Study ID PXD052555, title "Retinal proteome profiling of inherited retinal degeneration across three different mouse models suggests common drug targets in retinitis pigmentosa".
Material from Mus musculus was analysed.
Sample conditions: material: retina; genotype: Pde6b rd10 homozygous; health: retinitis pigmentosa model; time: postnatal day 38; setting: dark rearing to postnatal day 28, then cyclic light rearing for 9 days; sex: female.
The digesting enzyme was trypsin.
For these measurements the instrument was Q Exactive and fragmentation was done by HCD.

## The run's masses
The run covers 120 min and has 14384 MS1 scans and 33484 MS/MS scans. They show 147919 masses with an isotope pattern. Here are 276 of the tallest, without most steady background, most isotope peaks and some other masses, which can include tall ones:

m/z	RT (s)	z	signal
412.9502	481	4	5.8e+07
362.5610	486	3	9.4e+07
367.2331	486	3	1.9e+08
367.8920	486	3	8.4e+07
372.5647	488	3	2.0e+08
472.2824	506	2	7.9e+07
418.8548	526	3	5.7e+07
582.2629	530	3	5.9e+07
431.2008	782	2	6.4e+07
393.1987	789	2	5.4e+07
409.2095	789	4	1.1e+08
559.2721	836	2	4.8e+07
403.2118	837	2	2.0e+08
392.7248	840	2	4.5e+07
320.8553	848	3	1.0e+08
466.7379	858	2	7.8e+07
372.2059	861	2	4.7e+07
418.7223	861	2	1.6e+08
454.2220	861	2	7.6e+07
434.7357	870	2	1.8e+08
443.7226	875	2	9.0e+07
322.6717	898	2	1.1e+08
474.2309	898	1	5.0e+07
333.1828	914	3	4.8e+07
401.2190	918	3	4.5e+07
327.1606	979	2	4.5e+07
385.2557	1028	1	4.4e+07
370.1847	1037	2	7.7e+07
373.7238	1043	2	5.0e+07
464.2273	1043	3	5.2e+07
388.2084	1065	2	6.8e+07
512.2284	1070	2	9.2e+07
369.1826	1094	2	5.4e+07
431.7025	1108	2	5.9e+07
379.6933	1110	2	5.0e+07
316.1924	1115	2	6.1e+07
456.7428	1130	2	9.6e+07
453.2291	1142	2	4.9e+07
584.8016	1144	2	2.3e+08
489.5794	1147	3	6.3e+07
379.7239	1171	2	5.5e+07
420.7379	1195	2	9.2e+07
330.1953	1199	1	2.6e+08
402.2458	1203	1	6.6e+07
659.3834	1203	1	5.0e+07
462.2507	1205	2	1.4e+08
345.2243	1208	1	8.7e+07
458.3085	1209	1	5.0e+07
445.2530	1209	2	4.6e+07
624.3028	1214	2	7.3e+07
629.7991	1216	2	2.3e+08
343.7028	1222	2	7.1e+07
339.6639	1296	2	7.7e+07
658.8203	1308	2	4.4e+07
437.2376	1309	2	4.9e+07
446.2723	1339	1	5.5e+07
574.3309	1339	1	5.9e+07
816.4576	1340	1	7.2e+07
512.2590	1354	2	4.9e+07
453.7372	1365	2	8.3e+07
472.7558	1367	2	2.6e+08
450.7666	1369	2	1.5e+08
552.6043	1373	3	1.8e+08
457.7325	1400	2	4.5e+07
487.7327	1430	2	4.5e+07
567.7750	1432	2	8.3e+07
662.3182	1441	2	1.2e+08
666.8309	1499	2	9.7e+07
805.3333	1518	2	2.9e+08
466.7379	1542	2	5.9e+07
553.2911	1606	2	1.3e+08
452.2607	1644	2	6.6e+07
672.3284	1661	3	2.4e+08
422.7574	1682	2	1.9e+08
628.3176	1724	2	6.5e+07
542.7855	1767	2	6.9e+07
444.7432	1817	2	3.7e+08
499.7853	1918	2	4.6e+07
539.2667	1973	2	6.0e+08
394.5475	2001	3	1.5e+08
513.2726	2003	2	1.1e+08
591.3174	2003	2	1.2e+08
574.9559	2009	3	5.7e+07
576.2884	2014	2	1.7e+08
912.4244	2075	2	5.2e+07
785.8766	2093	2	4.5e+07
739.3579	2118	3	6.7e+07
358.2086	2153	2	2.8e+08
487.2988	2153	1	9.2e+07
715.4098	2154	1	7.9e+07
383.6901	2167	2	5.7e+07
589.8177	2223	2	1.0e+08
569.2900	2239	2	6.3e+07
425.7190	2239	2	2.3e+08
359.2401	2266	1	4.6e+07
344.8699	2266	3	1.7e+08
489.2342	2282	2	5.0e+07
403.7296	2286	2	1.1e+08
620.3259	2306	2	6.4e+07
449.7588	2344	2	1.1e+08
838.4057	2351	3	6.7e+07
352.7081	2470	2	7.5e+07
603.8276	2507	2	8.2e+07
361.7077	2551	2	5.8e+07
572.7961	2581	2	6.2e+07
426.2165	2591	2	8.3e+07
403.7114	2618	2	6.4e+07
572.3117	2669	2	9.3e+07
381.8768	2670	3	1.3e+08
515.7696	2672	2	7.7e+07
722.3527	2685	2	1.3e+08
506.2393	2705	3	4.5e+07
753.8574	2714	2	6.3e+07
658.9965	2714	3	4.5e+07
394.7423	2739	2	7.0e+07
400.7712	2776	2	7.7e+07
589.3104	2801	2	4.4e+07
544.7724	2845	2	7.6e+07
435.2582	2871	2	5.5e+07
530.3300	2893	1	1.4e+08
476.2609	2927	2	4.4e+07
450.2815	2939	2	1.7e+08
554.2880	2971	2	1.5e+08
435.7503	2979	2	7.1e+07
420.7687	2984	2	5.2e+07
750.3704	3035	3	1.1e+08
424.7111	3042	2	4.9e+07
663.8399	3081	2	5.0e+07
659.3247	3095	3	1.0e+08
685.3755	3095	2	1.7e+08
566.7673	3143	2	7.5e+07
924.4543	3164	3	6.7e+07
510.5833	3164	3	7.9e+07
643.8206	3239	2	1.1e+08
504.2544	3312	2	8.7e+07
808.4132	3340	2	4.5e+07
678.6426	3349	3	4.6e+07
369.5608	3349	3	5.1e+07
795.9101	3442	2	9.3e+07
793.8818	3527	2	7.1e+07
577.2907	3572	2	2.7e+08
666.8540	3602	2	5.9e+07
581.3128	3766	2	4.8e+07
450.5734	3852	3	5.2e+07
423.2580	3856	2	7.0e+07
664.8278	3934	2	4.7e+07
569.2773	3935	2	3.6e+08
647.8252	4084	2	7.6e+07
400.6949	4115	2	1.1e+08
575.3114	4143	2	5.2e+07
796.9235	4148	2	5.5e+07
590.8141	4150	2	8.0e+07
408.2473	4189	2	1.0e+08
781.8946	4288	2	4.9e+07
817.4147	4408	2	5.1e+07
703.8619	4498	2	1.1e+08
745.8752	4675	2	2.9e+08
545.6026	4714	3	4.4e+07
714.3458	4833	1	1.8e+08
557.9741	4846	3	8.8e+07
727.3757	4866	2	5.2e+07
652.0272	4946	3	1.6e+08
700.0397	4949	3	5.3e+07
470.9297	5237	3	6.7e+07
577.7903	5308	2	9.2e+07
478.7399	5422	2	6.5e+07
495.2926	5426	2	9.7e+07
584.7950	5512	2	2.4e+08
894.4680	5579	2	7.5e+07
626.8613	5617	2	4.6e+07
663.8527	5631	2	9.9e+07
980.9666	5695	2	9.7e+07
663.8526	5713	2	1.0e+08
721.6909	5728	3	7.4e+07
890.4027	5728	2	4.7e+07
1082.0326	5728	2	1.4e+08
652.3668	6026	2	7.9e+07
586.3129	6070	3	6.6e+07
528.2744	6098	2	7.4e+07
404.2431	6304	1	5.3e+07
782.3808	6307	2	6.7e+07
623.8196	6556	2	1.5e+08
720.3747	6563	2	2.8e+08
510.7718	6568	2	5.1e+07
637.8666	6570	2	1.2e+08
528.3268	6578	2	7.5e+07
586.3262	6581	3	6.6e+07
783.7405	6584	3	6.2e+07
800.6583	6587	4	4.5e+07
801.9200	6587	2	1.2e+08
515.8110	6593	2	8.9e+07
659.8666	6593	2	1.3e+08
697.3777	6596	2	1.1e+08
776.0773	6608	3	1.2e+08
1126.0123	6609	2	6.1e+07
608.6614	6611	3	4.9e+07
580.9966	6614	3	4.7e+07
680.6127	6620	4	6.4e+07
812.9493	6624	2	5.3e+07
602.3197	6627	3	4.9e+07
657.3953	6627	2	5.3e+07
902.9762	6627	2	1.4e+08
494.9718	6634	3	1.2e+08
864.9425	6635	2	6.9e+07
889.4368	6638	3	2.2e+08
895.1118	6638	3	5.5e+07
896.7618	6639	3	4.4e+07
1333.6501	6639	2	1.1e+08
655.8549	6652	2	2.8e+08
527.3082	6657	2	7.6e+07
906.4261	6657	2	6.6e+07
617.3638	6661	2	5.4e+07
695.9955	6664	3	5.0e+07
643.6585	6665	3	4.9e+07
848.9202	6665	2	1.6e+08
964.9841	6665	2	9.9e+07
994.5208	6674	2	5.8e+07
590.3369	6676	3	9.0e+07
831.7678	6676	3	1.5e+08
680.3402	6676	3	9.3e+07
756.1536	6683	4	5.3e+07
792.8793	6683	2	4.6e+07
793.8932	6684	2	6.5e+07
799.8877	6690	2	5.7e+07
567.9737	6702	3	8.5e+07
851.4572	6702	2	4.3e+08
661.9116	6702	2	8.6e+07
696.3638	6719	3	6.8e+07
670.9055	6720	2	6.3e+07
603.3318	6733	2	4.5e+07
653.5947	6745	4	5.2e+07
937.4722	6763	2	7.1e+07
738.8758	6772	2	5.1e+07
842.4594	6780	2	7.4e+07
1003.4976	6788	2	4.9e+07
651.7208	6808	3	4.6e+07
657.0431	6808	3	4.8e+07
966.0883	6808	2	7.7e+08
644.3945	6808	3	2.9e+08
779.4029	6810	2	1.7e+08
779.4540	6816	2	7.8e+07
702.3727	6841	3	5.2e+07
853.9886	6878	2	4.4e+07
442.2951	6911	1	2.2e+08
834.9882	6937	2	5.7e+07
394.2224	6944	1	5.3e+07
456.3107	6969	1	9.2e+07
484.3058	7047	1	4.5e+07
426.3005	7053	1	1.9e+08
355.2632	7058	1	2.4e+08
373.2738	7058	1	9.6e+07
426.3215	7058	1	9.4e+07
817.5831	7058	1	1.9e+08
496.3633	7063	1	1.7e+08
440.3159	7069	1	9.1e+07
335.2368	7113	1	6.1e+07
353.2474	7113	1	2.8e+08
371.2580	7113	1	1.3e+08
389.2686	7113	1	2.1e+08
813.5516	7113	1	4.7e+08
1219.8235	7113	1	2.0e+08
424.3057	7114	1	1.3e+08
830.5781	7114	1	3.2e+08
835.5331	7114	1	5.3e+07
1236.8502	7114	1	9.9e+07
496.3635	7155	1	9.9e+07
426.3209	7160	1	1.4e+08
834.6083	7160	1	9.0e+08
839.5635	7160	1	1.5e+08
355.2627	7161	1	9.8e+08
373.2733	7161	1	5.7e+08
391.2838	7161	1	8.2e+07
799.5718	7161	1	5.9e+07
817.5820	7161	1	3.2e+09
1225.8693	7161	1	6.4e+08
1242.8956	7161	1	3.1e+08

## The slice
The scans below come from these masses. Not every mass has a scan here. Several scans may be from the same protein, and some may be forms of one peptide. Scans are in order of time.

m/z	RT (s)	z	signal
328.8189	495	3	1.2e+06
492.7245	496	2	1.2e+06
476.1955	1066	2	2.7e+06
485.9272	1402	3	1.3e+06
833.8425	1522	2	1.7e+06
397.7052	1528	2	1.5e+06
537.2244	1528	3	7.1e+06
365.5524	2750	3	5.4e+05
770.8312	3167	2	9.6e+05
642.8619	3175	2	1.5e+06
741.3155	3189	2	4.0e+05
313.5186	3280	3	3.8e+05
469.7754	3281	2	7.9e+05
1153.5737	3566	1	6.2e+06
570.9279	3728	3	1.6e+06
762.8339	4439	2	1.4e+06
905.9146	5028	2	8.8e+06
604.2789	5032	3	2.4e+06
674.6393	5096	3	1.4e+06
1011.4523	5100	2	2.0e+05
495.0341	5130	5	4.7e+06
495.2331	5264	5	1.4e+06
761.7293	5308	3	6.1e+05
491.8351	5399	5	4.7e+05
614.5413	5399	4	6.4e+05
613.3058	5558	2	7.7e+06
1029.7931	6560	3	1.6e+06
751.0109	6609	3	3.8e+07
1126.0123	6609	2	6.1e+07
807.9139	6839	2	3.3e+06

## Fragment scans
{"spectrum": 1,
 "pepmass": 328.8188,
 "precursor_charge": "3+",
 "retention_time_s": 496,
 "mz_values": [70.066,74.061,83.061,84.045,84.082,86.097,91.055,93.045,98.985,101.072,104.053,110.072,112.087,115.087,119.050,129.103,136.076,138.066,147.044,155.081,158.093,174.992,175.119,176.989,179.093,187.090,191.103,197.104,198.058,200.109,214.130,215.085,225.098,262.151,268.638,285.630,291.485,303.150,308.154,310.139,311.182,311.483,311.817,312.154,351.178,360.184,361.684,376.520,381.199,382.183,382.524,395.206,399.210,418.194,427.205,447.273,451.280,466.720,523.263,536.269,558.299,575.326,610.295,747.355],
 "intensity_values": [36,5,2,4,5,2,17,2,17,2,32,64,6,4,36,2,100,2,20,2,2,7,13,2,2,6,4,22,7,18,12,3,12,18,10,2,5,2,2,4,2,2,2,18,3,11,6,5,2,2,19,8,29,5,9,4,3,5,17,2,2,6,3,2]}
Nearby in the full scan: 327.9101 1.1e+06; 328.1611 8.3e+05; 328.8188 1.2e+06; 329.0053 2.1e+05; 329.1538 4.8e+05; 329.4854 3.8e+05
Hits:
1. MMM[+15.9949]QSGRK [strong]
Source protein: ADP/ATP translocase 1 (Slc25a4, P48962) (or a close relative)
Ion assignments: 74.061: y1^2 | 575.326: y5 | 361.684: y6^2 | 427.205: y7^2 | 129.103: y1-H2O | 558.299: y5-NH3 | 395.206: y7-CH4SO^2 | 84.045: Imm-Q-NH3 | 84.082: Imm-K-NH3 | 101.072: Imm-Q | 104.053: Imm-M | 112.087: Imm-R-NH3

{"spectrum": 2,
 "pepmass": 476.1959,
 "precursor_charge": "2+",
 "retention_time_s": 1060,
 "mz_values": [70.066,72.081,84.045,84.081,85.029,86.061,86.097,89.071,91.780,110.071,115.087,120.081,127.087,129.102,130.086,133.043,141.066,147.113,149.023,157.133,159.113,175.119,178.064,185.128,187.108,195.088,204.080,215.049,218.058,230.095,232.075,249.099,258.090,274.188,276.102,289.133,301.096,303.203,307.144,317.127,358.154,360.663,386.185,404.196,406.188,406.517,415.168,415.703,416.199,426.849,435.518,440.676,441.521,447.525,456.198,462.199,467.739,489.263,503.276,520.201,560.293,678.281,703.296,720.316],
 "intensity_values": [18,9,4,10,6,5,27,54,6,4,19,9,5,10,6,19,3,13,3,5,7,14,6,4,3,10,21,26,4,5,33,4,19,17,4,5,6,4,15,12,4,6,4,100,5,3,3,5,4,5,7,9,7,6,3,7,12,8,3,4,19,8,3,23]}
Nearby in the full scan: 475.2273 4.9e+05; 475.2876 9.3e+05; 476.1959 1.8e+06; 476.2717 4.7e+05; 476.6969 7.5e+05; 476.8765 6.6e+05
Hits:
1. AC[+57.0215]C[+57.0215]GVPC[+57.0215]K [very strong]
Source protein: Collagen alpha-3(VI) chain (Col6a3, E9PWQ3)
Ion assignments: 147.113: y1 | 307.144: y2 | 404.196: y3 | 720.316: y6 | 360.663: y6^2 | 440.676: y7^2 | 232.075: b2 | 129.102: y1-H2O | 130.086: y1-NH3 | 289.133: y2-H2O | 386.185: y3-H2O | 703.296: y6-NH3 | 204.080: a2 | 317.127: internal C[+57.0215]GV | 70.066: Imm-P | 72.081: Imm-V | 84.081: Imm-K-NH3 | 133.043: Imm-C(cam)

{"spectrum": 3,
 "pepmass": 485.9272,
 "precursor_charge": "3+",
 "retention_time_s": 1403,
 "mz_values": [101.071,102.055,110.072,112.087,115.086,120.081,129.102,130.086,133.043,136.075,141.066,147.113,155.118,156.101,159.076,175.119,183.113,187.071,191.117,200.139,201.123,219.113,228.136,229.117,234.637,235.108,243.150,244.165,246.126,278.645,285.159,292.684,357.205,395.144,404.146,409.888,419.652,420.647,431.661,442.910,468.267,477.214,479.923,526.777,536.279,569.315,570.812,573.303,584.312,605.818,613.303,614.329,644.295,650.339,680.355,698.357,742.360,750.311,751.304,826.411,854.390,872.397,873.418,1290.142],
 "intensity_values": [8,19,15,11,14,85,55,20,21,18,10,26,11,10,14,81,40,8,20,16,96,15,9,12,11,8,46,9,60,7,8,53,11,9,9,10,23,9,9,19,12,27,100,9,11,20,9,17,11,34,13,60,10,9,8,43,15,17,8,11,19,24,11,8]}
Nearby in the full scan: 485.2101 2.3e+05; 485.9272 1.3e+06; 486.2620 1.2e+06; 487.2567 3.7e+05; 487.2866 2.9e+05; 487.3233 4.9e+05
Hits:
1. EVSAAREEVPGRR [very strong]
Source protein: V-type proton ATPase subunit B, brain isoform (Atp6v1b2, P62814) (or a close relative)
Ion assignments: 175.119: y1 | 243.150: y4^2 | 292.684: y5^2 | 357.205: y6^2 | 570.812: y10^2 | 409.888: y11^3 | 442.910: y12^3 | 229.117: b2 | 614.329: b6 | 872.397: b8 | 468.267: y4-NH3 | 234.637: y4-NH3^2 | 526.777: y9-NH3^2 | 605.818: y11-NH3^2 | 854.390: b8-H2O | 102.055: a1 | 201.123: a2 | 479.923: p-H2O^3 | 141.066: internal SA-H2O | 159.076: internal SA | 112.087: Imm-R-NH3

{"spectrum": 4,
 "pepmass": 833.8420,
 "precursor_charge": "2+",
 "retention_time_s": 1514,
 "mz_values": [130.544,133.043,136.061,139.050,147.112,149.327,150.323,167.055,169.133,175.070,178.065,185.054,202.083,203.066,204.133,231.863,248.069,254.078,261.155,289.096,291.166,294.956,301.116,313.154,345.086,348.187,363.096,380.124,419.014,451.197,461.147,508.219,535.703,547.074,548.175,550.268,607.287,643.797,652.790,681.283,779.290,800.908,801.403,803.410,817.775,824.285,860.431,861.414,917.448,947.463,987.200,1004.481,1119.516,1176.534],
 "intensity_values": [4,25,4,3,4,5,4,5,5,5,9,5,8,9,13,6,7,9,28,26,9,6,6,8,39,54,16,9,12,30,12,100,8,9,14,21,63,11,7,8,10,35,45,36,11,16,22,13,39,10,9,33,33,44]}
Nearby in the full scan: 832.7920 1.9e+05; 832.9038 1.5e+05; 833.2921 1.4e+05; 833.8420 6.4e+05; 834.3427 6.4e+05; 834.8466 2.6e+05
Hits:
1. DSC[+57.0215]QGDSGGPVVC[+57.0215]SGK[+57.0215] [weak]
Source protein: Serine protease 1 (PRSS1, P00760, Bos taurus), a common contaminant, if the peptide is right
Ion assignments: 204.133: y1 | 261.155: y2 | 348.187: y3 | 508.219: y4 | 607.287: y5 | 803.410: y7 | 860.431: y8 | 917.448: y9 | 1004.481: y10 | 1119.516: y11 | 1176.534: y12 | 652.790: y13^2 | 203.066: b2 | 363.096: b3 | 548.175: b5 | 643.797: y13-H2O^2 | 185.054: b2-H2O | 345.086: b3-H2O | 175.070: a2 | 202.083: internal SGG | 248.069: internal SC[+57.0215] | 289.096: internal C[+57.0215]Q | 301.116: internal QGD | 461.147: internal C[+57.0215]QGD | 133.043: Imm-C(cam)

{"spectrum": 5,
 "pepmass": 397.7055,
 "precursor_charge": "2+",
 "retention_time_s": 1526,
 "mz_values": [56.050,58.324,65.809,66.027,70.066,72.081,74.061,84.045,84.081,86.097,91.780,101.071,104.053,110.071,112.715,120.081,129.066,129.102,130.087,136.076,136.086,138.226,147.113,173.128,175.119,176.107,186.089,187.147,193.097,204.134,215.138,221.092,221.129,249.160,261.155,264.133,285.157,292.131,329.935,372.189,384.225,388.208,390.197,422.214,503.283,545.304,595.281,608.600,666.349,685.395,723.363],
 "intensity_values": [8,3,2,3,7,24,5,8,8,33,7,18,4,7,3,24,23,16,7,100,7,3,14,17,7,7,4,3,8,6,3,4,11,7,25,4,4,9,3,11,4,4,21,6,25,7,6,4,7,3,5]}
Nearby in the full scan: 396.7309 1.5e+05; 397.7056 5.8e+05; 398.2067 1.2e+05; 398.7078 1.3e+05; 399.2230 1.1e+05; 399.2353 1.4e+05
Hits:
1. AGYLEGGK [very strong]
Source protein: Serine protease 1 (PRSS1, P00760, Bos taurus), a common contaminant
Ion assignments: 147.113: y1 | 204.134: y2 | 261.155: y3 | 390.197: y4 | 503.283: y5 | 666.349: y6 | 723.363: y7 | 129.066: b2 | 292.131: b3 | 129.102: y1-H2O | 130.087: y1-NH3 | 372.189: y4-H2O | 101.071: a2 | 264.133: a3 | 193.097: internal GY-CO | 221.092: internal GY | 84.045: Imm-E-H2O | 84.081: Imm-K-NH3 | 86.097: Imm-L/I | 136.076: Imm-Y

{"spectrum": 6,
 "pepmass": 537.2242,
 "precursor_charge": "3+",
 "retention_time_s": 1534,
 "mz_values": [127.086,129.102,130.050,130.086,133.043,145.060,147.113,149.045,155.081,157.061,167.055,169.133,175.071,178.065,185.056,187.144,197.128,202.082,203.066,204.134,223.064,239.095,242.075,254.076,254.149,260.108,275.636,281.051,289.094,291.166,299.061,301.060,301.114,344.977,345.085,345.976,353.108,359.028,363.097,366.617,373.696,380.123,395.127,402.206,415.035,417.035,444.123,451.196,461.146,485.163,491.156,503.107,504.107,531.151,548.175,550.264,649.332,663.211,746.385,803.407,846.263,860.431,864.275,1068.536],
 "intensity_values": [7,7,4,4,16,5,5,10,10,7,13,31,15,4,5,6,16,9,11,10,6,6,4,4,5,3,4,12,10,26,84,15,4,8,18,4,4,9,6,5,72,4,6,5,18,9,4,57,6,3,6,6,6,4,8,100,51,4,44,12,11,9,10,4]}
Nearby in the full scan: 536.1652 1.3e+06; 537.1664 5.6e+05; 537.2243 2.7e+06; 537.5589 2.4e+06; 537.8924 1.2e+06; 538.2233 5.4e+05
Hits:
1. DSC[+57.0215]QGDSGGPVVC[+57.0215]SGK [very strong]
Source protein: Serine protease 1 (PRSS1, P00760, Bos taurus), a common contaminant
Ion assignments: 147.113: y1 | 204.134: y2 | 291.166: y3 | 451.196: y4 | 550.264: y5 | 275.636: y5^2 | 649.332: y6 | 746.385: y7 | 373.696: y7^2 | 803.407: y8 | 402.206: y8^2 | 860.431: y9 | 203.066: b2 | 363.097: b3 | 491.156: b4 | 548.175: b5 | 864.275: b9 | 129.102: y1-H2O | 130.086: y1-NH3 | 185.056: b2-H2O | 345.085: b3-H2O | 531.151: b5-NH3 | 846.263: b9-H2O | 175.071: a2 | 127.086: internal GP-CO | 145.060: internal SG | 155.081: internal GP | 169.133: internal PV-CO | 197.128: internal PV | 202.082: internal SGG | 254.149: internal GPV | 260.108: internal VC[+57.0215] | 289.094: internal C[+57.0215]Q | 301.114: internal QGD | 461.146: internal C[+57.0215]QGD | 133.043: Imm-C(cam)

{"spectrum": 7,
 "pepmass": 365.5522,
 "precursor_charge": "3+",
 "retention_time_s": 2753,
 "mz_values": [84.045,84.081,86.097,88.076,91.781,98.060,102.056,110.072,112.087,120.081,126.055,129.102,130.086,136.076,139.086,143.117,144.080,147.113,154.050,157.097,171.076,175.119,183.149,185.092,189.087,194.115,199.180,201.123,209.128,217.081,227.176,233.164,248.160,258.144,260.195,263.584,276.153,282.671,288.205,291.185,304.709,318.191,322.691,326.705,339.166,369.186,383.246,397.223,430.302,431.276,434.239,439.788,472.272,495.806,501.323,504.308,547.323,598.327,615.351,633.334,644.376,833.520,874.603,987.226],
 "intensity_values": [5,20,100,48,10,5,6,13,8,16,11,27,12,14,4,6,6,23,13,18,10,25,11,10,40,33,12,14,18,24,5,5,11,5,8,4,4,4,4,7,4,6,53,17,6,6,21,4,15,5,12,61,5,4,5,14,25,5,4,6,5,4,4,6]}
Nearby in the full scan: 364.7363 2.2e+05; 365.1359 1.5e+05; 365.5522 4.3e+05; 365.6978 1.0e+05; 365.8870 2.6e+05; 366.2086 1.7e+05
Hits:
1. SELLAHLRR [very strong]
Source protein: Collagen alpha-3(VI) chain (Col6a3, E9PWQ3)
Ion assignments: 175.119: y1 | 291.185: y4^2 | 326.705: y5^2 | 383.246: y6^2 | 439.788: y7^2 | 504.308: y8^2 | 217.081: b2 | 282.671: y4-NH3^2 | 318.191: y5-NH3^2 | 431.276: y7-NH3^2 | 633.334: b6-H2O | 189.087: a2 | 84.045: Imm-E-H2O | 86.097: Imm-L/I | 102.056: Imm-E | 110.072: Imm-H | 112.087: Imm-R-NH3

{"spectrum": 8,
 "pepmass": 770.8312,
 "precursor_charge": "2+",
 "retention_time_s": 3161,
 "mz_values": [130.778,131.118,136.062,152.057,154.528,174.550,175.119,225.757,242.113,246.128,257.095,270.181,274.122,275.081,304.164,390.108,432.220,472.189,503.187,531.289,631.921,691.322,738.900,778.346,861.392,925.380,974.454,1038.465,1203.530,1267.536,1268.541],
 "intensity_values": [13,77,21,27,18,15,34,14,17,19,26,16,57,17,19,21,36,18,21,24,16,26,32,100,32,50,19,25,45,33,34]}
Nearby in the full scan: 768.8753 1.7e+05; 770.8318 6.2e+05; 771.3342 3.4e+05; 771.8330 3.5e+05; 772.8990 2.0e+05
Hits:
1. LC[+57.0215]NDLM[+15.9949]SC[+57.0215]VQER [very strong]
Source protein: Protein kinase C and casein kinase substrate in neurons protein 1 (Pacsin1, Q61644)
Ion assignments: 175.119: y1 | 304.164: y2 | 432.220: y3 | 531.289: y4 | 691.322: y5 | 778.346: y6 | 925.380: y7 | 1038.465: y8 | 1267.536: y10 | 274.122: b2 | 503.187: b4 | 861.392: y7-CH4SO | 246.128: a2 | 275.081: internal C[+57.0215]N | 390.108: internal C[+57.0215]ND | 1268.541: y10 M+1

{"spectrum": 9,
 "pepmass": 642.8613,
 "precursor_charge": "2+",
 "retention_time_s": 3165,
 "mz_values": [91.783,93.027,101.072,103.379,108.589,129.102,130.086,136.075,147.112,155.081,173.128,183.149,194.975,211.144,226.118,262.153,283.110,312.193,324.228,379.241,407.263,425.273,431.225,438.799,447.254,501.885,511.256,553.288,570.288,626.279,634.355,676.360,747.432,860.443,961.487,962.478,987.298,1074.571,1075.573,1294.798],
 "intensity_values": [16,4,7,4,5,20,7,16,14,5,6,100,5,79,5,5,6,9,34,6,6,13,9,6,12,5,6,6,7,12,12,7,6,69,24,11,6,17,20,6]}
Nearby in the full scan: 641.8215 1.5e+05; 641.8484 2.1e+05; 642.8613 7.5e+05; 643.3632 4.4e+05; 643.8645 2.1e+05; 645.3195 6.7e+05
Hits:
1. PILTPSTGAGVGSK [strong]
Source protein: Collagen alpha-3(VI) chain (Col6a3, E9PWQ3)
Ion assignments: 147.112: y1 | 447.254: y5 | 676.360: y8 | 860.443: y10 | 961.487: y11 | 1074.571: y12 | 211.144: b2 | 324.228: b3 | 425.273: b4 | 129.102: y1-H2O | 130.086: y1-NH3 | 407.263: b4-H2O | 183.149: a2 | 634.355: p-NH3^2 | 312.193: internal LTP | 1075.573: y12 M+1

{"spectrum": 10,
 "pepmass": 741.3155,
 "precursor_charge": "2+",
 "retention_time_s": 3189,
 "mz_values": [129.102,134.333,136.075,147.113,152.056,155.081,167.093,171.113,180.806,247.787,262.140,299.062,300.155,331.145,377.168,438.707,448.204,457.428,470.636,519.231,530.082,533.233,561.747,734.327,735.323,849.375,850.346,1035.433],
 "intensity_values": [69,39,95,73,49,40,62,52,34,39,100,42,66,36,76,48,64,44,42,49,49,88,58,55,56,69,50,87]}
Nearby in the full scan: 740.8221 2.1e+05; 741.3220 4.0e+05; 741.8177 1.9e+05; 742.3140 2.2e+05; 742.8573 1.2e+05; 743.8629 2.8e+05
Hits:
1. LGEM[+15.9949]WN[+0.9840]NTAADDK [strong]
2. LGEM[+15.9949]WNN[+0.9840]TAADDK [very weak]
Source protein: High mobility group protein B1 (Hmgb1, P63158)
Ion assignments under the best match: 147.113: y1 | 262.140: y2 | 377.168: y3 | 448.204: y4 | 519.231: y5 | 734.327: y7 | 849.375: y8 | 1035.433: y9 | 171.113: b2 | 300.155: b3 | 129.102: y1-H2O

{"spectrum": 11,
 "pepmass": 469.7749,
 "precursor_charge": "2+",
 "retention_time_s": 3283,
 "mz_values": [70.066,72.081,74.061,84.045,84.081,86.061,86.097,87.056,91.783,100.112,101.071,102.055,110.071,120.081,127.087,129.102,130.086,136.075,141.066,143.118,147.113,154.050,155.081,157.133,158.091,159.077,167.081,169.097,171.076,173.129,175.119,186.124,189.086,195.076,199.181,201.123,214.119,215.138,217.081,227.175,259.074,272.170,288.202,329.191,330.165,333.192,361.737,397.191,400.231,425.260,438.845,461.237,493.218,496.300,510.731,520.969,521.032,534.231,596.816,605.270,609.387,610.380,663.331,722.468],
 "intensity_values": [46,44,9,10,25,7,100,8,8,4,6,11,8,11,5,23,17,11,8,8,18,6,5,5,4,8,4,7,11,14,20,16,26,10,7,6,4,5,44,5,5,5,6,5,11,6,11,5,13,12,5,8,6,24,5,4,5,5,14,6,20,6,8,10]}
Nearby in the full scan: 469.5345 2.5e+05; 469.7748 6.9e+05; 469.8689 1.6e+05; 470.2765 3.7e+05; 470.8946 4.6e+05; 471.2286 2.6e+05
Compared with scan 7, the neutral mass is about 156.10 Da lighter. The peaks in common include that scan's b2 and y1. Shifted by that mass, divided by the ion's charge: that scan's y7^2 to 361.737 (y6^2 here).
Hits:
1. SELLAHLR [very strong]
Source protein: Collagen alpha-3(VI) chain (Col6a3, E9PWQ3)
Ion assignments: 175.119: y1 | 288.202: y2 | 425.260: y3 | 496.300: y4 | 609.387: y5 | 722.468: y6 | 361.737: y6^2 | 217.081: b2 | 330.165: b3 | 158.091: y1-NH3 | 189.086: a2 | 84.045: Imm-E-H2O | 86.097: Imm-L/I | 102.055: Imm-E | 110.071: Imm-H

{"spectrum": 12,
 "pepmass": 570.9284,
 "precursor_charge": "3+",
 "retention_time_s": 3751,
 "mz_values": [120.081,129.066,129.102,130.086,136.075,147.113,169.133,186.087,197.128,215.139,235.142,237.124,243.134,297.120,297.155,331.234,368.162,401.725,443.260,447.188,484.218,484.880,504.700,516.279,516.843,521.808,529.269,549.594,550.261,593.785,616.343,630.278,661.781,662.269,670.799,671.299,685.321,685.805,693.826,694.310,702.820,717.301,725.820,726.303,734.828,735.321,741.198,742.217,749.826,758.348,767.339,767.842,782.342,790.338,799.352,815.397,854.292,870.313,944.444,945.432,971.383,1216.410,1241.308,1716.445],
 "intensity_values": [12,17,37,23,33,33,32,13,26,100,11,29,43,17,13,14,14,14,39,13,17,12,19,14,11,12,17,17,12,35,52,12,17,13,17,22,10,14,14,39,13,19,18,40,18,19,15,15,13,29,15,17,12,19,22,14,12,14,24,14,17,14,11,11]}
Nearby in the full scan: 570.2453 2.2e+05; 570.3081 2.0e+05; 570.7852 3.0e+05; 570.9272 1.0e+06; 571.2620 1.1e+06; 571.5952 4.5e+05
Hits:
1. LEQGQAIDDLM[+15.9949]PAQK with a calcium ion in place of two protons (+37.947 Da); the site is not settled [weak]
Source protein: Creatine kinase B-type (Ckb, Q04447), if the peptide is right
Ion assignments: 147.113: y1 | 443.260: y4 | 971.383: y8 | 670.799: y12^2 | 734.828: y13^2 | 799.352: y14^2 | 243.134: b2 | 129.102: y1-H2O | 130.086: y1-NH3 | 661.781: y12-H2O^2 | 662.269: y12-NH3^2 | 725.820: y13-H2O^2 | 726.303: y13-NH3^2 | 790.338: y14-H2O^2 | 215.139: a2 | 549.594: p-CH4SO^3 | 297.155: internal PAQ | 671.299: y12^2 M+1

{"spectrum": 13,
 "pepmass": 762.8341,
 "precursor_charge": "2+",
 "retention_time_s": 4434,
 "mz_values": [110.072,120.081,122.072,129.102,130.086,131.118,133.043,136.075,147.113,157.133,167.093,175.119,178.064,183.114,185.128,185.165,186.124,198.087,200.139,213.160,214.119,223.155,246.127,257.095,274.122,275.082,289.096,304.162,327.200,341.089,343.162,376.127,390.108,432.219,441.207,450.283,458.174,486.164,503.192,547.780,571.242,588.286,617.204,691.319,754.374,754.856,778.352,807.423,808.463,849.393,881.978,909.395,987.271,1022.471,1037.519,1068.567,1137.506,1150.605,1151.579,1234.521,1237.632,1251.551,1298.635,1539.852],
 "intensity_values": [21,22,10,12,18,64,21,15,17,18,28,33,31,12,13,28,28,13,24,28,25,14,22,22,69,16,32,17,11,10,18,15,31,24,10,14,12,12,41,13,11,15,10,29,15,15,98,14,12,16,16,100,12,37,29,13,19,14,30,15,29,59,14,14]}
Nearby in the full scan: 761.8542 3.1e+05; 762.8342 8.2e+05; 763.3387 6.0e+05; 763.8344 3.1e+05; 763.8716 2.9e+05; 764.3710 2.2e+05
Compared with scan 8, this peptide measures about 15.99 Da lighter. Shared peaks include scan 8's b2, b4, y1, y2, y3, y5 and y6. Shifted by that mass: that scan's y7 to 909.395, y8 to 1022.471, y10 to 1251.551.
Hits:
1. LC[+57.0215]NDLMSC[+57.0215]VQER [very strong]
Source protein: Protein kinase C and casein kinase substrate in neurons protein 1 (Pacsin1, Q61644)
Ion assignments: 175.119: y1 | 304.162: y2 | 432.219: y3 | 691.319: y5 | 778.352: y6 | 909.395: y7 | 1022.471: y8 | 1137.506: y9 | 1251.551: y10 | 274.122: b2 | 503.192: b4 | 1234.521: y10-NH3 | 486.164: b4-NH3 | 246.127: a2 | 343.162: internal NDL | 390.108: internal C[+57.0215]ND | 133.043: Imm-C(cam)

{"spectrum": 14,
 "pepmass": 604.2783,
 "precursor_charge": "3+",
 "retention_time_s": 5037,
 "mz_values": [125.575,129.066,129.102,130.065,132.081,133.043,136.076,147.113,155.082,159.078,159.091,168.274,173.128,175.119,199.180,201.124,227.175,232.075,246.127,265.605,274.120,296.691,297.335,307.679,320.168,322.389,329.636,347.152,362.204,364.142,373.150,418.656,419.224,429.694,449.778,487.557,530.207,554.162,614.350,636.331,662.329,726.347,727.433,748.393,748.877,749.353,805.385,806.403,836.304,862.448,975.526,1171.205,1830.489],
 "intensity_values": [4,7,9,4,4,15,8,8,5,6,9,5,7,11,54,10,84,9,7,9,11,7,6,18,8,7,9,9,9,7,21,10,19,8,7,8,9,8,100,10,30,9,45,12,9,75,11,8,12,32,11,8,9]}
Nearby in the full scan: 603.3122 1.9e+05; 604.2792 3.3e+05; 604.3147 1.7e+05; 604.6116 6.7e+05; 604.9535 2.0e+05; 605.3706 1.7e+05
Hits:
1. C[+57.0215]ASAGTQC[+57.0215]LISGWGNTK [very strong]
Source protein: Serine protease 1 (PRSS1, P00760, Bos taurus), a common contaminant
Ion assignments: 147.113: y1 | 362.204: y3 | 419.224: y4 | 662.329: y6 | 749.353: y7 | 862.448: y8 | 975.526: y9 | 232.075: b2 | 836.304: b8 | 129.102: y1-H2O | 530.207: b6-H2O | 133.043: a1 | 159.091: Imm-W

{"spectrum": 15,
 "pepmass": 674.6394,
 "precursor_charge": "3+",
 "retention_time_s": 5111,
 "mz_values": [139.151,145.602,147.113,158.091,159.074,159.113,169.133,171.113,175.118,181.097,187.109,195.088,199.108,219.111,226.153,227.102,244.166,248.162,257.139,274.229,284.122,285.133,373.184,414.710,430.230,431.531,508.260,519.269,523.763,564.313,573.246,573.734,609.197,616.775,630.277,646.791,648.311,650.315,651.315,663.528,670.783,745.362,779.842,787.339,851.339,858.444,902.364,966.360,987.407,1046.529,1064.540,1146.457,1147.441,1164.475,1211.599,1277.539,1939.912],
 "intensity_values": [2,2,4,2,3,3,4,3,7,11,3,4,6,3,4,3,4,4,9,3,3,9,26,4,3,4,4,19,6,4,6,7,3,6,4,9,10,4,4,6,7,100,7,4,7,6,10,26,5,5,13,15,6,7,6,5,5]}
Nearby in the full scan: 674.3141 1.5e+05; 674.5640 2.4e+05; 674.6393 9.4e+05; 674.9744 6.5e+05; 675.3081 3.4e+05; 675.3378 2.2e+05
Hits:
1. DRGPM[+15.9949]YDDPTLPEGWTR [very strong]
Source protein: Methyl-CpG-binding protein 2 (Mecp2, Q9Z2D6)
Ion assignments: 175.118: y1 | 519.269: y4 | 648.311: y5 | 745.362: y6 | 373.184: y6^2 | 858.444: y7 | 573.246: b5 | 851.339: b7 | 966.360: b8 | 1164.475: b10 | 1277.539: b11 | 158.091: y1-NH3 | 787.339: b7-CH4SO | 902.364: b8-CH4SO | 1146.457: b10-H2O | 1147.441: b10-NH3 | 573.734: b10-H2O^2 | 630.277: b11-H2O^2 | 171.113: internal PT-CO | 181.097: internal PT-H2O | 199.108: internal PT | 227.102: internal PE | 284.122: internal PEG

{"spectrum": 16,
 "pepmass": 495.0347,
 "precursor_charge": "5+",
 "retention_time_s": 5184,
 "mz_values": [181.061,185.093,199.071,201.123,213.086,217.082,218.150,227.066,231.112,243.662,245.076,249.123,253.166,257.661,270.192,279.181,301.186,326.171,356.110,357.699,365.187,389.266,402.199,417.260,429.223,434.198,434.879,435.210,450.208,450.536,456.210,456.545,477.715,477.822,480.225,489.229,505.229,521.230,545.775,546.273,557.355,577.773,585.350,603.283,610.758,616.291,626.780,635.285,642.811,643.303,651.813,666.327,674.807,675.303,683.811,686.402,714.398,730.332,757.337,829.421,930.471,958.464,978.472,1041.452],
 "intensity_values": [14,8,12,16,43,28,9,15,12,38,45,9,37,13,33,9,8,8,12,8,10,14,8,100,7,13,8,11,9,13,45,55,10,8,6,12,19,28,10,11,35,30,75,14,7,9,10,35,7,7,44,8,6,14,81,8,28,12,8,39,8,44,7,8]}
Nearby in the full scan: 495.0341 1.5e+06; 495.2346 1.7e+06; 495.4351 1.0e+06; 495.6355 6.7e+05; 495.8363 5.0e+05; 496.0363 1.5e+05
Hits:
1. LRFPAEDEFPDLSSHNNHM[+15.9949]AK [very strong]
Source protein: Creatine kinase B-type (Ckb, Q04447)
Ion assignments: 218.150: y2 | 365.187: y3 | 616.291: y5 | 730.332: y6 | 434.198: y7^2 | 477.715: y8^2 | 1041.452: y9 | 521.230: y9^2 | 577.773: y10^2 | 635.285: y11^2 | 683.811: y12^2 | 456.210: y12^3 | 505.229: y13^3 | 270.192: b2 | 417.260: b3 | 257.661: b4^2 | 585.350: b5 | 714.398: b6 | 357.699: b6^2 | 829.421: b7 | 958.464: b8 | 201.123: y2-NH3 | 301.186: y3-CH4SO | 666.327: y6-CH4SO | 402.199: y7-CH4SO^2 | 489.229: y9-CH4SO^2 | 545.775: y10-CH4SO^2 | 603.283: y11-CH4SO^2 | 626.780: y11-NH3^2 | 651.813: y12-CH4SO^2 | 674.807: y12-H2O^2 | 675.303: y12-NH3^2 | 253.166: b2-NH3 | 389.266: a3 | 557.355: a5 | 686.402: a6 | 930.471: a8 | 185.093: internal PD-CO | 213.086: internal PD | 217.082: internal ED-CO | 227.066: internal ED-H2O | 245.076: internal ED | 326.171: internal PDL | 456.545: y12^3 M+1 | 546.273: y10-CH4SO^2 M+1

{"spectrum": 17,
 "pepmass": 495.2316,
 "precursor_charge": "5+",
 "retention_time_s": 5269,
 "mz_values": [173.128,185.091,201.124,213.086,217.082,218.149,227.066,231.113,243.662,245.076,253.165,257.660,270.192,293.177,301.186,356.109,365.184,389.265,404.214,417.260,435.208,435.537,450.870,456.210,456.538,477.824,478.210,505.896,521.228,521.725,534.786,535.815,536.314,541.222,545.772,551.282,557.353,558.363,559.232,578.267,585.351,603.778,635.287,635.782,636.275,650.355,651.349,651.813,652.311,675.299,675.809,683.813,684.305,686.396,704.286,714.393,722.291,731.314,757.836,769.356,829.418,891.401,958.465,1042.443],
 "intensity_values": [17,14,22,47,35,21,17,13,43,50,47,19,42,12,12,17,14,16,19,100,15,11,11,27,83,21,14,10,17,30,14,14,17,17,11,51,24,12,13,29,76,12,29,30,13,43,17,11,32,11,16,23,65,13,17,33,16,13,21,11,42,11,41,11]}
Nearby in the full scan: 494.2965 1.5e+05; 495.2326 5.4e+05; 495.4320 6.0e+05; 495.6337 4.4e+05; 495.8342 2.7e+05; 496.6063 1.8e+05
Against scan 16, the neutral mass is about 0.98 Da heavier. Shared peaks include that scan's b3, b4^2, b5, b6, b7, b8, y2 and y3. Moved by the same mass, divided by the ion's charge: scan 16's y6 to 731.314, y8^2 to 478.210, y9 to 1042.443, y9^2 to 521.725, y10^2 to 578.267.
Hits:
1. LRFPAEDEFPDLSSHN[+0.9840]NHM[+15.9949]AK [weak]
2. LRFPAEDEFPDLSSHNN[+0.9840]HM[+15.9949]AK [weak]
Source protein: Creatine kinase B-type (Ckb, Q04447)
Ion assignments under the best match: 218.149: y2 | 365.184: y3 | 731.314: y6 | 478.210: y8^2 | 1042.443: y9 | 521.725: y9^2 | 578.267: y10^2 | 635.782: y11^2 | 684.305: y12^2 | 456.538: y12^3 | 757.836: y13^2 | 270.192: b2 | 417.260: b3 | 257.660: b4^2 | 585.351: b5 | 293.177: b5^2 | 714.393: b6 | 829.418: b7 | 958.465: b8 | 201.124: y2-NH3 | 301.186: y3-CH4SO | 891.401: y8-CH4SO | 603.778: y11-CH4SO^2 | 675.299: y12-H2O^2 | 253.165: b2-NH3 | 389.265: a3 | 557.353: a5 | 686.396: a6 | 185.091: internal PD-CO | 213.086: internal PD | 217.082: internal ED-CO | 227.066: internal ED-H2O | 245.076: internal ED

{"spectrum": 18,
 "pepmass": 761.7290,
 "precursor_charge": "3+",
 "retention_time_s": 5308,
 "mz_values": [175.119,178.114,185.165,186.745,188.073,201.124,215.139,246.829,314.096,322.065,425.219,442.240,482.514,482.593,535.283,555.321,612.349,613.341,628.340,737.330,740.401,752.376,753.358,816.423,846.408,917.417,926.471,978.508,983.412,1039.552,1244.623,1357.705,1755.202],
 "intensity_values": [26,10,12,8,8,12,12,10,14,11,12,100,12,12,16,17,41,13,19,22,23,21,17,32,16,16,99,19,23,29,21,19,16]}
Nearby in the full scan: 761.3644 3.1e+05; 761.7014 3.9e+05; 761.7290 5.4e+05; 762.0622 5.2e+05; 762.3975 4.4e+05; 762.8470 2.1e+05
Hits:
1. GSQGPP[+15.9949]GPIGPP[+15.9949]GLIGEQGIP[+15.9949]GPR [very weak]
Source protein: Collagen alpha-3(VI) chain (Col6a3, E9PWQ3), if the peptide is right
Ion assignments: 175.119: y1 | 442.240: y4 | 555.321: y5 | 612.349: y6 | 740.401: y7 | 926.471: y9 | 1039.552: y10 | 1244.623: b14 | 1357.705: b15 | 425.219: y4-NH3 | 846.408: b10-H2O | 535.283: internal PP[+15.9949]GPIG

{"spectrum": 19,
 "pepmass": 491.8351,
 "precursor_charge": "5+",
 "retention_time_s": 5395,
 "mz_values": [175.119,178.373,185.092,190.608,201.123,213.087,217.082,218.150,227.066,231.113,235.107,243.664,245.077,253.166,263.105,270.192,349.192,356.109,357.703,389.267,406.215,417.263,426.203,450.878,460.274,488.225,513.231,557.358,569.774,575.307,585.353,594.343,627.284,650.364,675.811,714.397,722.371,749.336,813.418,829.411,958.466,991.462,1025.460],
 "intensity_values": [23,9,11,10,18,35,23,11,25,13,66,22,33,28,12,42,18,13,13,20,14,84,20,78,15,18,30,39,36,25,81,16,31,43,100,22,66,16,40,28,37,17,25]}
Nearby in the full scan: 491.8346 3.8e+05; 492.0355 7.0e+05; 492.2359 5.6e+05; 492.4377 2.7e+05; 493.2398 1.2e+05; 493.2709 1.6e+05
Relative to scan 16, the neutral mass is about 16.00 Da lighter. The peaks in common include scan 16's b2, b3, b5, b6, b6^2, b7, b8 and y2. Moved by the same mass, divided by the ion's charge: that scan's y3 to 349.192, y7^2 to 426.203, y9 to 1025.460, y9^2 to 513.231, y10^2 to 569.774.
Hits:
1. LRFPAEDEFPDLSSHNNHMAK [very strong]
Source protein: Creatine kinase B-type (Ckb, Q04447)
Ion assignments: 218.150: y2 | 349.192: y3 | 426.203: y7^2 | 1025.460: y9 | 513.231: y9^2 | 569.774: y10^2 | 627.284: y11^2 | 675.811: y12^2 | 450.878: y12^3 | 749.336: y13^2 | 270.192: b2 | 417.263: b3 | 585.353: b5 | 714.397: b6 | 357.703: b6^2 | 829.411: b7 | 958.466: b8 | 201.123: y2-NH3 | 253.166: b2-NH3 | 406.215: b7-H2O^2 | 389.267: a3 | 557.358: a5 | 488.225: p-H2O^5 | 185.092: internal PD-CO | 213.087: internal PD | 217.082: internal ED-CO | 227.066: internal ED-H2O | 245.077: internal ED

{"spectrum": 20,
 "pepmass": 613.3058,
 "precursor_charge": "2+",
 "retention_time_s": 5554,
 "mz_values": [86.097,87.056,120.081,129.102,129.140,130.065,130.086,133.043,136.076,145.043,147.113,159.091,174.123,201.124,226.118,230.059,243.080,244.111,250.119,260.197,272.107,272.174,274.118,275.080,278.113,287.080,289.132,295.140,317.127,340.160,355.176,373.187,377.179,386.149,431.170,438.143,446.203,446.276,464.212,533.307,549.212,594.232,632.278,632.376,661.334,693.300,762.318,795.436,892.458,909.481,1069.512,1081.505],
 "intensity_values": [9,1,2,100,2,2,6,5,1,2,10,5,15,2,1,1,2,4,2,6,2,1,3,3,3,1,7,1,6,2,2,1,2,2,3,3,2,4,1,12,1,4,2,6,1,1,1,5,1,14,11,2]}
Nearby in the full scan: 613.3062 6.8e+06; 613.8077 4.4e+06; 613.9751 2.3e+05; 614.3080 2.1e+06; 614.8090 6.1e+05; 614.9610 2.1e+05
Hits:
1. [+57.0215]-VC[+57.0215]NYVSWIK [strong]
Source protein: Serine protease 1 (PRSS1, P00760, Bos taurus), a common contaminant
Ion assignments: 147.113: y1 | 260.197: y2 | 446.276: y3 | 533.307: y4 | 632.376: y5 | 795.436: y6 | 909.481: y7 | 1069.512: y8 | 317.127: b2 | 431.170: b3 | 594.232: b4 | 693.300: b5 | 130.086: y1-NH3 | 892.458: y7-NH3 | 762.318: b6-H2O | 129.102: a1 | 289.132: a2 | 250.119: internal NY-CO | 274.118: internal SW | 275.080: internal C[+57.0215]N | 278.113: internal NY | 355.176: internal VSW-H2O | 373.187: internal VSW | 377.179: internal NYV | 438.143: internal C[+57.0215]NY | 464.212: internal NYVS | 86.097: Imm-L/I | 87.056: Imm-N | 133.043: Imm-C(cam) | 136.076: Imm-Y | 159.091: Imm-W

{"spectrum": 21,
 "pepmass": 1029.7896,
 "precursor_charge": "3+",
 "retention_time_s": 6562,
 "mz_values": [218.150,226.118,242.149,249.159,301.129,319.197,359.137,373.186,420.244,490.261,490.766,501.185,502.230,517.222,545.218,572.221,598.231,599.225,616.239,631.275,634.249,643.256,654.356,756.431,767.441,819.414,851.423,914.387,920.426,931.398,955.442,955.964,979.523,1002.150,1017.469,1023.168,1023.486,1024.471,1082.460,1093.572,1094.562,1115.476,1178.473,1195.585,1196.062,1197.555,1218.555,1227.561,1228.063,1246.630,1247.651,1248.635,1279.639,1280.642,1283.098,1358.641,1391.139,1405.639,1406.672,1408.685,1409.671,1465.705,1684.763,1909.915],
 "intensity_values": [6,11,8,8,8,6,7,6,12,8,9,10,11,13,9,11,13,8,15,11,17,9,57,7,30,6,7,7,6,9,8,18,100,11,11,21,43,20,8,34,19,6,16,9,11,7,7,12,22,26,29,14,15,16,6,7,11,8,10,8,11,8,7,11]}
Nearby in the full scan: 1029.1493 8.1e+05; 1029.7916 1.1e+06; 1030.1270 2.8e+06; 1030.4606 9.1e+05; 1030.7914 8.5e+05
Hits:
1. STSGPGM[+15.9949]PM[+15.9949]NWPQFEEWNPDLPHTTAK [strong]
Source protein: Protein kinase C and casein kinase substrate in neurons protein 1 (Pacsin1, Q61644)
Ion assignments: 218.150: y2 | 319.197: y3 | 420.244: y4 | 654.356: y6 | 767.441: y7 | 979.523: y9 | 490.261: y9^2 | 1093.572: y10 | 1279.639: y11 | 1408.685: y12 | 1909.915: y16 | 1227.561: y20^2 | 634.249: b7 | 1178.473: b11 | 1218.555: y20-H2O^2 | 616.239: b7-H2O | 359.137: internal PM[+15.9949]N | 373.186: internal PQF | 502.230: internal PQFE | 545.218: internal PM[+15.9949]NW | 631.275: internal PQFEE | 490.766: y9^2 M+1 | 1228.063: y20^2 M+1 | 1280.642: y11 M+1

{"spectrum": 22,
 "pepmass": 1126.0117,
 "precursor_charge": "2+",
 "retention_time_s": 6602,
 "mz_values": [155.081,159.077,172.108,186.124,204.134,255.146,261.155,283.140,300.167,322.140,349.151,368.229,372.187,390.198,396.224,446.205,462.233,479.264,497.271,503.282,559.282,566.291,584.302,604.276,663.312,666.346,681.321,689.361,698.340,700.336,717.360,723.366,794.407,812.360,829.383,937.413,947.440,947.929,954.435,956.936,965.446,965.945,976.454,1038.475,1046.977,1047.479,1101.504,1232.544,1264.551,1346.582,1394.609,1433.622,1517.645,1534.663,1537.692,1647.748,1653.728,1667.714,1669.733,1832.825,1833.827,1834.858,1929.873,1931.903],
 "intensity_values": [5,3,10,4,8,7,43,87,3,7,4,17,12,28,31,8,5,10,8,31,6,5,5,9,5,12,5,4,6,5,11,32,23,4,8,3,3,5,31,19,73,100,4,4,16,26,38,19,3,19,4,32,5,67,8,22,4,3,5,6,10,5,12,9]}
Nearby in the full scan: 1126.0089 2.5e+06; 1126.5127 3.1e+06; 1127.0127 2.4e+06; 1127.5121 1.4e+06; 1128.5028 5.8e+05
Compared with scan 5, the neutral mass is about 1456.61 Da heavier. Shared peaks include scan 5's y2, y3, y4, y5, y6 and y7.
Hits:
1. SAYPGQITSNMFC[+57.0215]AGYLEGGK [very strong]
Source protein: Serine protease 1 (PRSS1, P00760, Bos taurus), a common contaminant
Ion assignments: 204.134: y2 | 261.155: y3 | 390.198: y4 | 503.282: y5 | 666.346: y6 | 723.366: y7 | 794.407: y8 | 954.435: y9 | 1101.504: y10 | 1232.544: y11 | 1346.582: y12 | 1433.622: y13 | 1534.663: y14 | 1647.748: y15 | 1832.825: y17 | 1929.873: y18 | 965.446: y18^2 | 1046.977: y19^2 | 159.077: b2 | 322.140: b3 | 604.276: b6 | 717.360: b7 | 186.124: y2-H2O | 372.187: y4-H2O | 937.413: y9-NH3 | 1517.645: y14-NH3 | 956.936: y18-NH3^2 | 700.336: b7-NH3 | 689.361: a7 | 155.081: internal PG | 283.140: internal PGQ | 396.224: internal PGQI | 446.205: internal YPGQ | 497.271: internal PGQIT | 584.302: internal PGQITS | 965.945: y18^2 M+1 | 1047.479: y19^2 M+1 | 1833.827: y17 M+1

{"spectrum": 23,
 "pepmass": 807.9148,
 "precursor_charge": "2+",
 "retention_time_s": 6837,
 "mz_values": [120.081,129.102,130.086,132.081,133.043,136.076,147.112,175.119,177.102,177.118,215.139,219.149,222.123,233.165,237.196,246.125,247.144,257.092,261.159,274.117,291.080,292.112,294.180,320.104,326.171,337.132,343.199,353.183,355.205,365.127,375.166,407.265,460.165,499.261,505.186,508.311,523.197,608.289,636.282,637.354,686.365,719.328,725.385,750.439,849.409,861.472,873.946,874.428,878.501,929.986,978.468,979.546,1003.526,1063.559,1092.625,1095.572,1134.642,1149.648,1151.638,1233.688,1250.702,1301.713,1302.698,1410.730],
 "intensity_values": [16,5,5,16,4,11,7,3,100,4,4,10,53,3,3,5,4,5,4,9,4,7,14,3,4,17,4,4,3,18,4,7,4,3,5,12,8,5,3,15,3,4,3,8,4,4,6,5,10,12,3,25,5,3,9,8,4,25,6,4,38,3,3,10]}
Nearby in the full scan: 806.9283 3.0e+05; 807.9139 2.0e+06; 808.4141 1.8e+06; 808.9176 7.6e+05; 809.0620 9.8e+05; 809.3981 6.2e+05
Hits:
1. [+57.0215]-FC[+57.0215]TGLTQIETLFK [strong]
Source protein: Creatine kinase B-type (Ckb, Q04447)
Ion assignments: 147.112: y1 | 294.180: y2 | 407.265: y3 | 508.311: y4 | 637.354: y5 | 750.439: y6 | 878.501: y7 | 979.546: y8 | 1092.625: y9 | 1149.648: y10 | 1250.702: y11 | 1410.730: y12 | 365.127: b2 | 523.197: b4 | 636.282: b5 | 978.468: b8 | 129.102: y1-H2O | 130.086: y1-NH3 | 861.472: y7-NH3 | 505.186: b4-H2O | 177.102: a1 | 337.132: a2 | 608.289: a5 | 215.139: internal LT | 233.165: internal LF-CO | 261.159: internal LF | 343.199: internal LTQ | 120.081: Imm-F | 133.043: Imm-C(cam)

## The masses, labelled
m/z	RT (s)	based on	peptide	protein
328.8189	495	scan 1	MMM[+15.9949]QSGRK	Slc25a4 (or a close relative)
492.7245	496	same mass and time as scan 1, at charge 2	MMM[+15.9949]QSGRK	Slc25a4 (or a close relative)
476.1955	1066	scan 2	AC[+57.0215]C[+57.0215]GVPC[+57.0215]K	Col6a3
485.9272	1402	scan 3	EVSAAREEVPGRR	Atp6v1b2 (or a close relative)
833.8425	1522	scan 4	DSC[+57.0215]QGDSGGPVVC[+57.0215]SGK[+57.0215] (only a guess)	PRSS1 of Bos taurus, a contaminant, if the peptide is right
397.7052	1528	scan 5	AGYLEGGK	PRSS1 of Bos taurus, a contaminant
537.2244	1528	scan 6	DSC[+57.0215]QGDSGGPVVC[+57.0215]SGK	PRSS1 of Bos taurus, a contaminant
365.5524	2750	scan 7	SELLAHLRR	Col6a3
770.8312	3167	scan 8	LC[+57.0215]NDLM[+15.9949]SC[+57.0215]VQER	Pacsin1
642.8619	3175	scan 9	PILTPSTGAGVGSK	Col6a3
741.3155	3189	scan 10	LGEM[+15.9949]WN[+0.9840]NTAADDK (site uncertain)	Hmgb1
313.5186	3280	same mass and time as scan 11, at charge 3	SELLAHLR	Col6a3
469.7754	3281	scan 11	SELLAHLR	Col6a3
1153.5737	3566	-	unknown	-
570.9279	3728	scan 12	LEQGQAIDDLM[+15.9949]PAQK and a calcium ion in place of two protons (+37.947 Da), position not fixed by the fragments (only a guess)	Ckb, if the peptide is right
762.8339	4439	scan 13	LC[+57.0215]NDLMSC[+57.0215]VQER	Pacsin1
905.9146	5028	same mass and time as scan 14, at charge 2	C[+57.0215]ASAGTQC[+57.0215]LISGWGNTK	PRSS1 of Bos taurus, a contaminant
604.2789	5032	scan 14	C[+57.0215]ASAGTQC[+57.0215]LISGWGNTK	PRSS1 of Bos taurus, a contaminant
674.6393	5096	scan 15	DRGPM[+15.9949]YDDPTLPEGWTR	Mecp2
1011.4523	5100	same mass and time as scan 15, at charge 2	DRGPM[+15.9949]YDDPTLPEGWTR	Mecp2
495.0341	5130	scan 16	LRFPAEDEFPDLSSHNNHM[+15.9949]AK	Ckb
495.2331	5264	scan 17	LRFPAEDEFPDLSSHN[+0.9840]NHM[+15.9949]AK (site uncertain)	Ckb
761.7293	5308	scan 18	GSQGPP[+15.9949]GPIGPP[+15.9949]GLIGEQGIP[+15.9949]GPR (only a guess)	Col6a3, if the peptide is right
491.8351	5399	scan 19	LRFPAEDEFPDLSSHNNHMAK	Ckb
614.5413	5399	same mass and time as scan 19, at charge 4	LRFPAEDEFPDLSSHNNHMAK	Ckb
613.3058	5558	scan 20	[+57.0215]-VC[+57.0215]NYVSWIK	PRSS1 of Bos taurus, a contaminant
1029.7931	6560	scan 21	STSGPGM[+15.9949]PM[+15.9949]NWPQFEEWNPDLPHTTAK	Pacsin1
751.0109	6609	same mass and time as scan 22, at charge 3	SAYPGQITSNMFC[+57.0215]AGYLEGGK	PRSS1 of Bos taurus, a contaminant
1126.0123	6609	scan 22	SAYPGQITSNMFC[+57.0215]AGYLEGGK	PRSS1 of Bos taurus, a contaminant
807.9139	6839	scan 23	[+57.0215]-FC[+57.0215]TGLTQIETLFK	Ckb

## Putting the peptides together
- Scans 2, 7, 9 and 11: 4 peptides of Collagen alpha-3(VI) chain (Col6a3, E9PWQ3). These scans cover residues 699-707, 1215-1228 and 2025-2032 of its 3284 residues. Scan 18 may belong here too.
- Scans 5, 6, 14, 20 and 22: 5 peptides of Serine protease 1 (PRSS1, P00760, Bos taurus), a common contaminant. These scans cover residues 132-148, 173-209 and 232-240 of its 246 residues. Scan 4 may belong here too.
- Scans 8, 13 and 21: 2 peptides of Protein kinase C and casein kinase substrate in neurons protein 1 (Pacsin1, Q61644). These scans cover residues 35-46 and 286-312 of its 441 residues.
- Scans 16, 17, 19 and 23: 2 peptides of Creatine kinase B-type (Ckb, Q04447). These scans cover residues 12-32 and 253-265 of its 381 residues. Scan 12 may belong here too.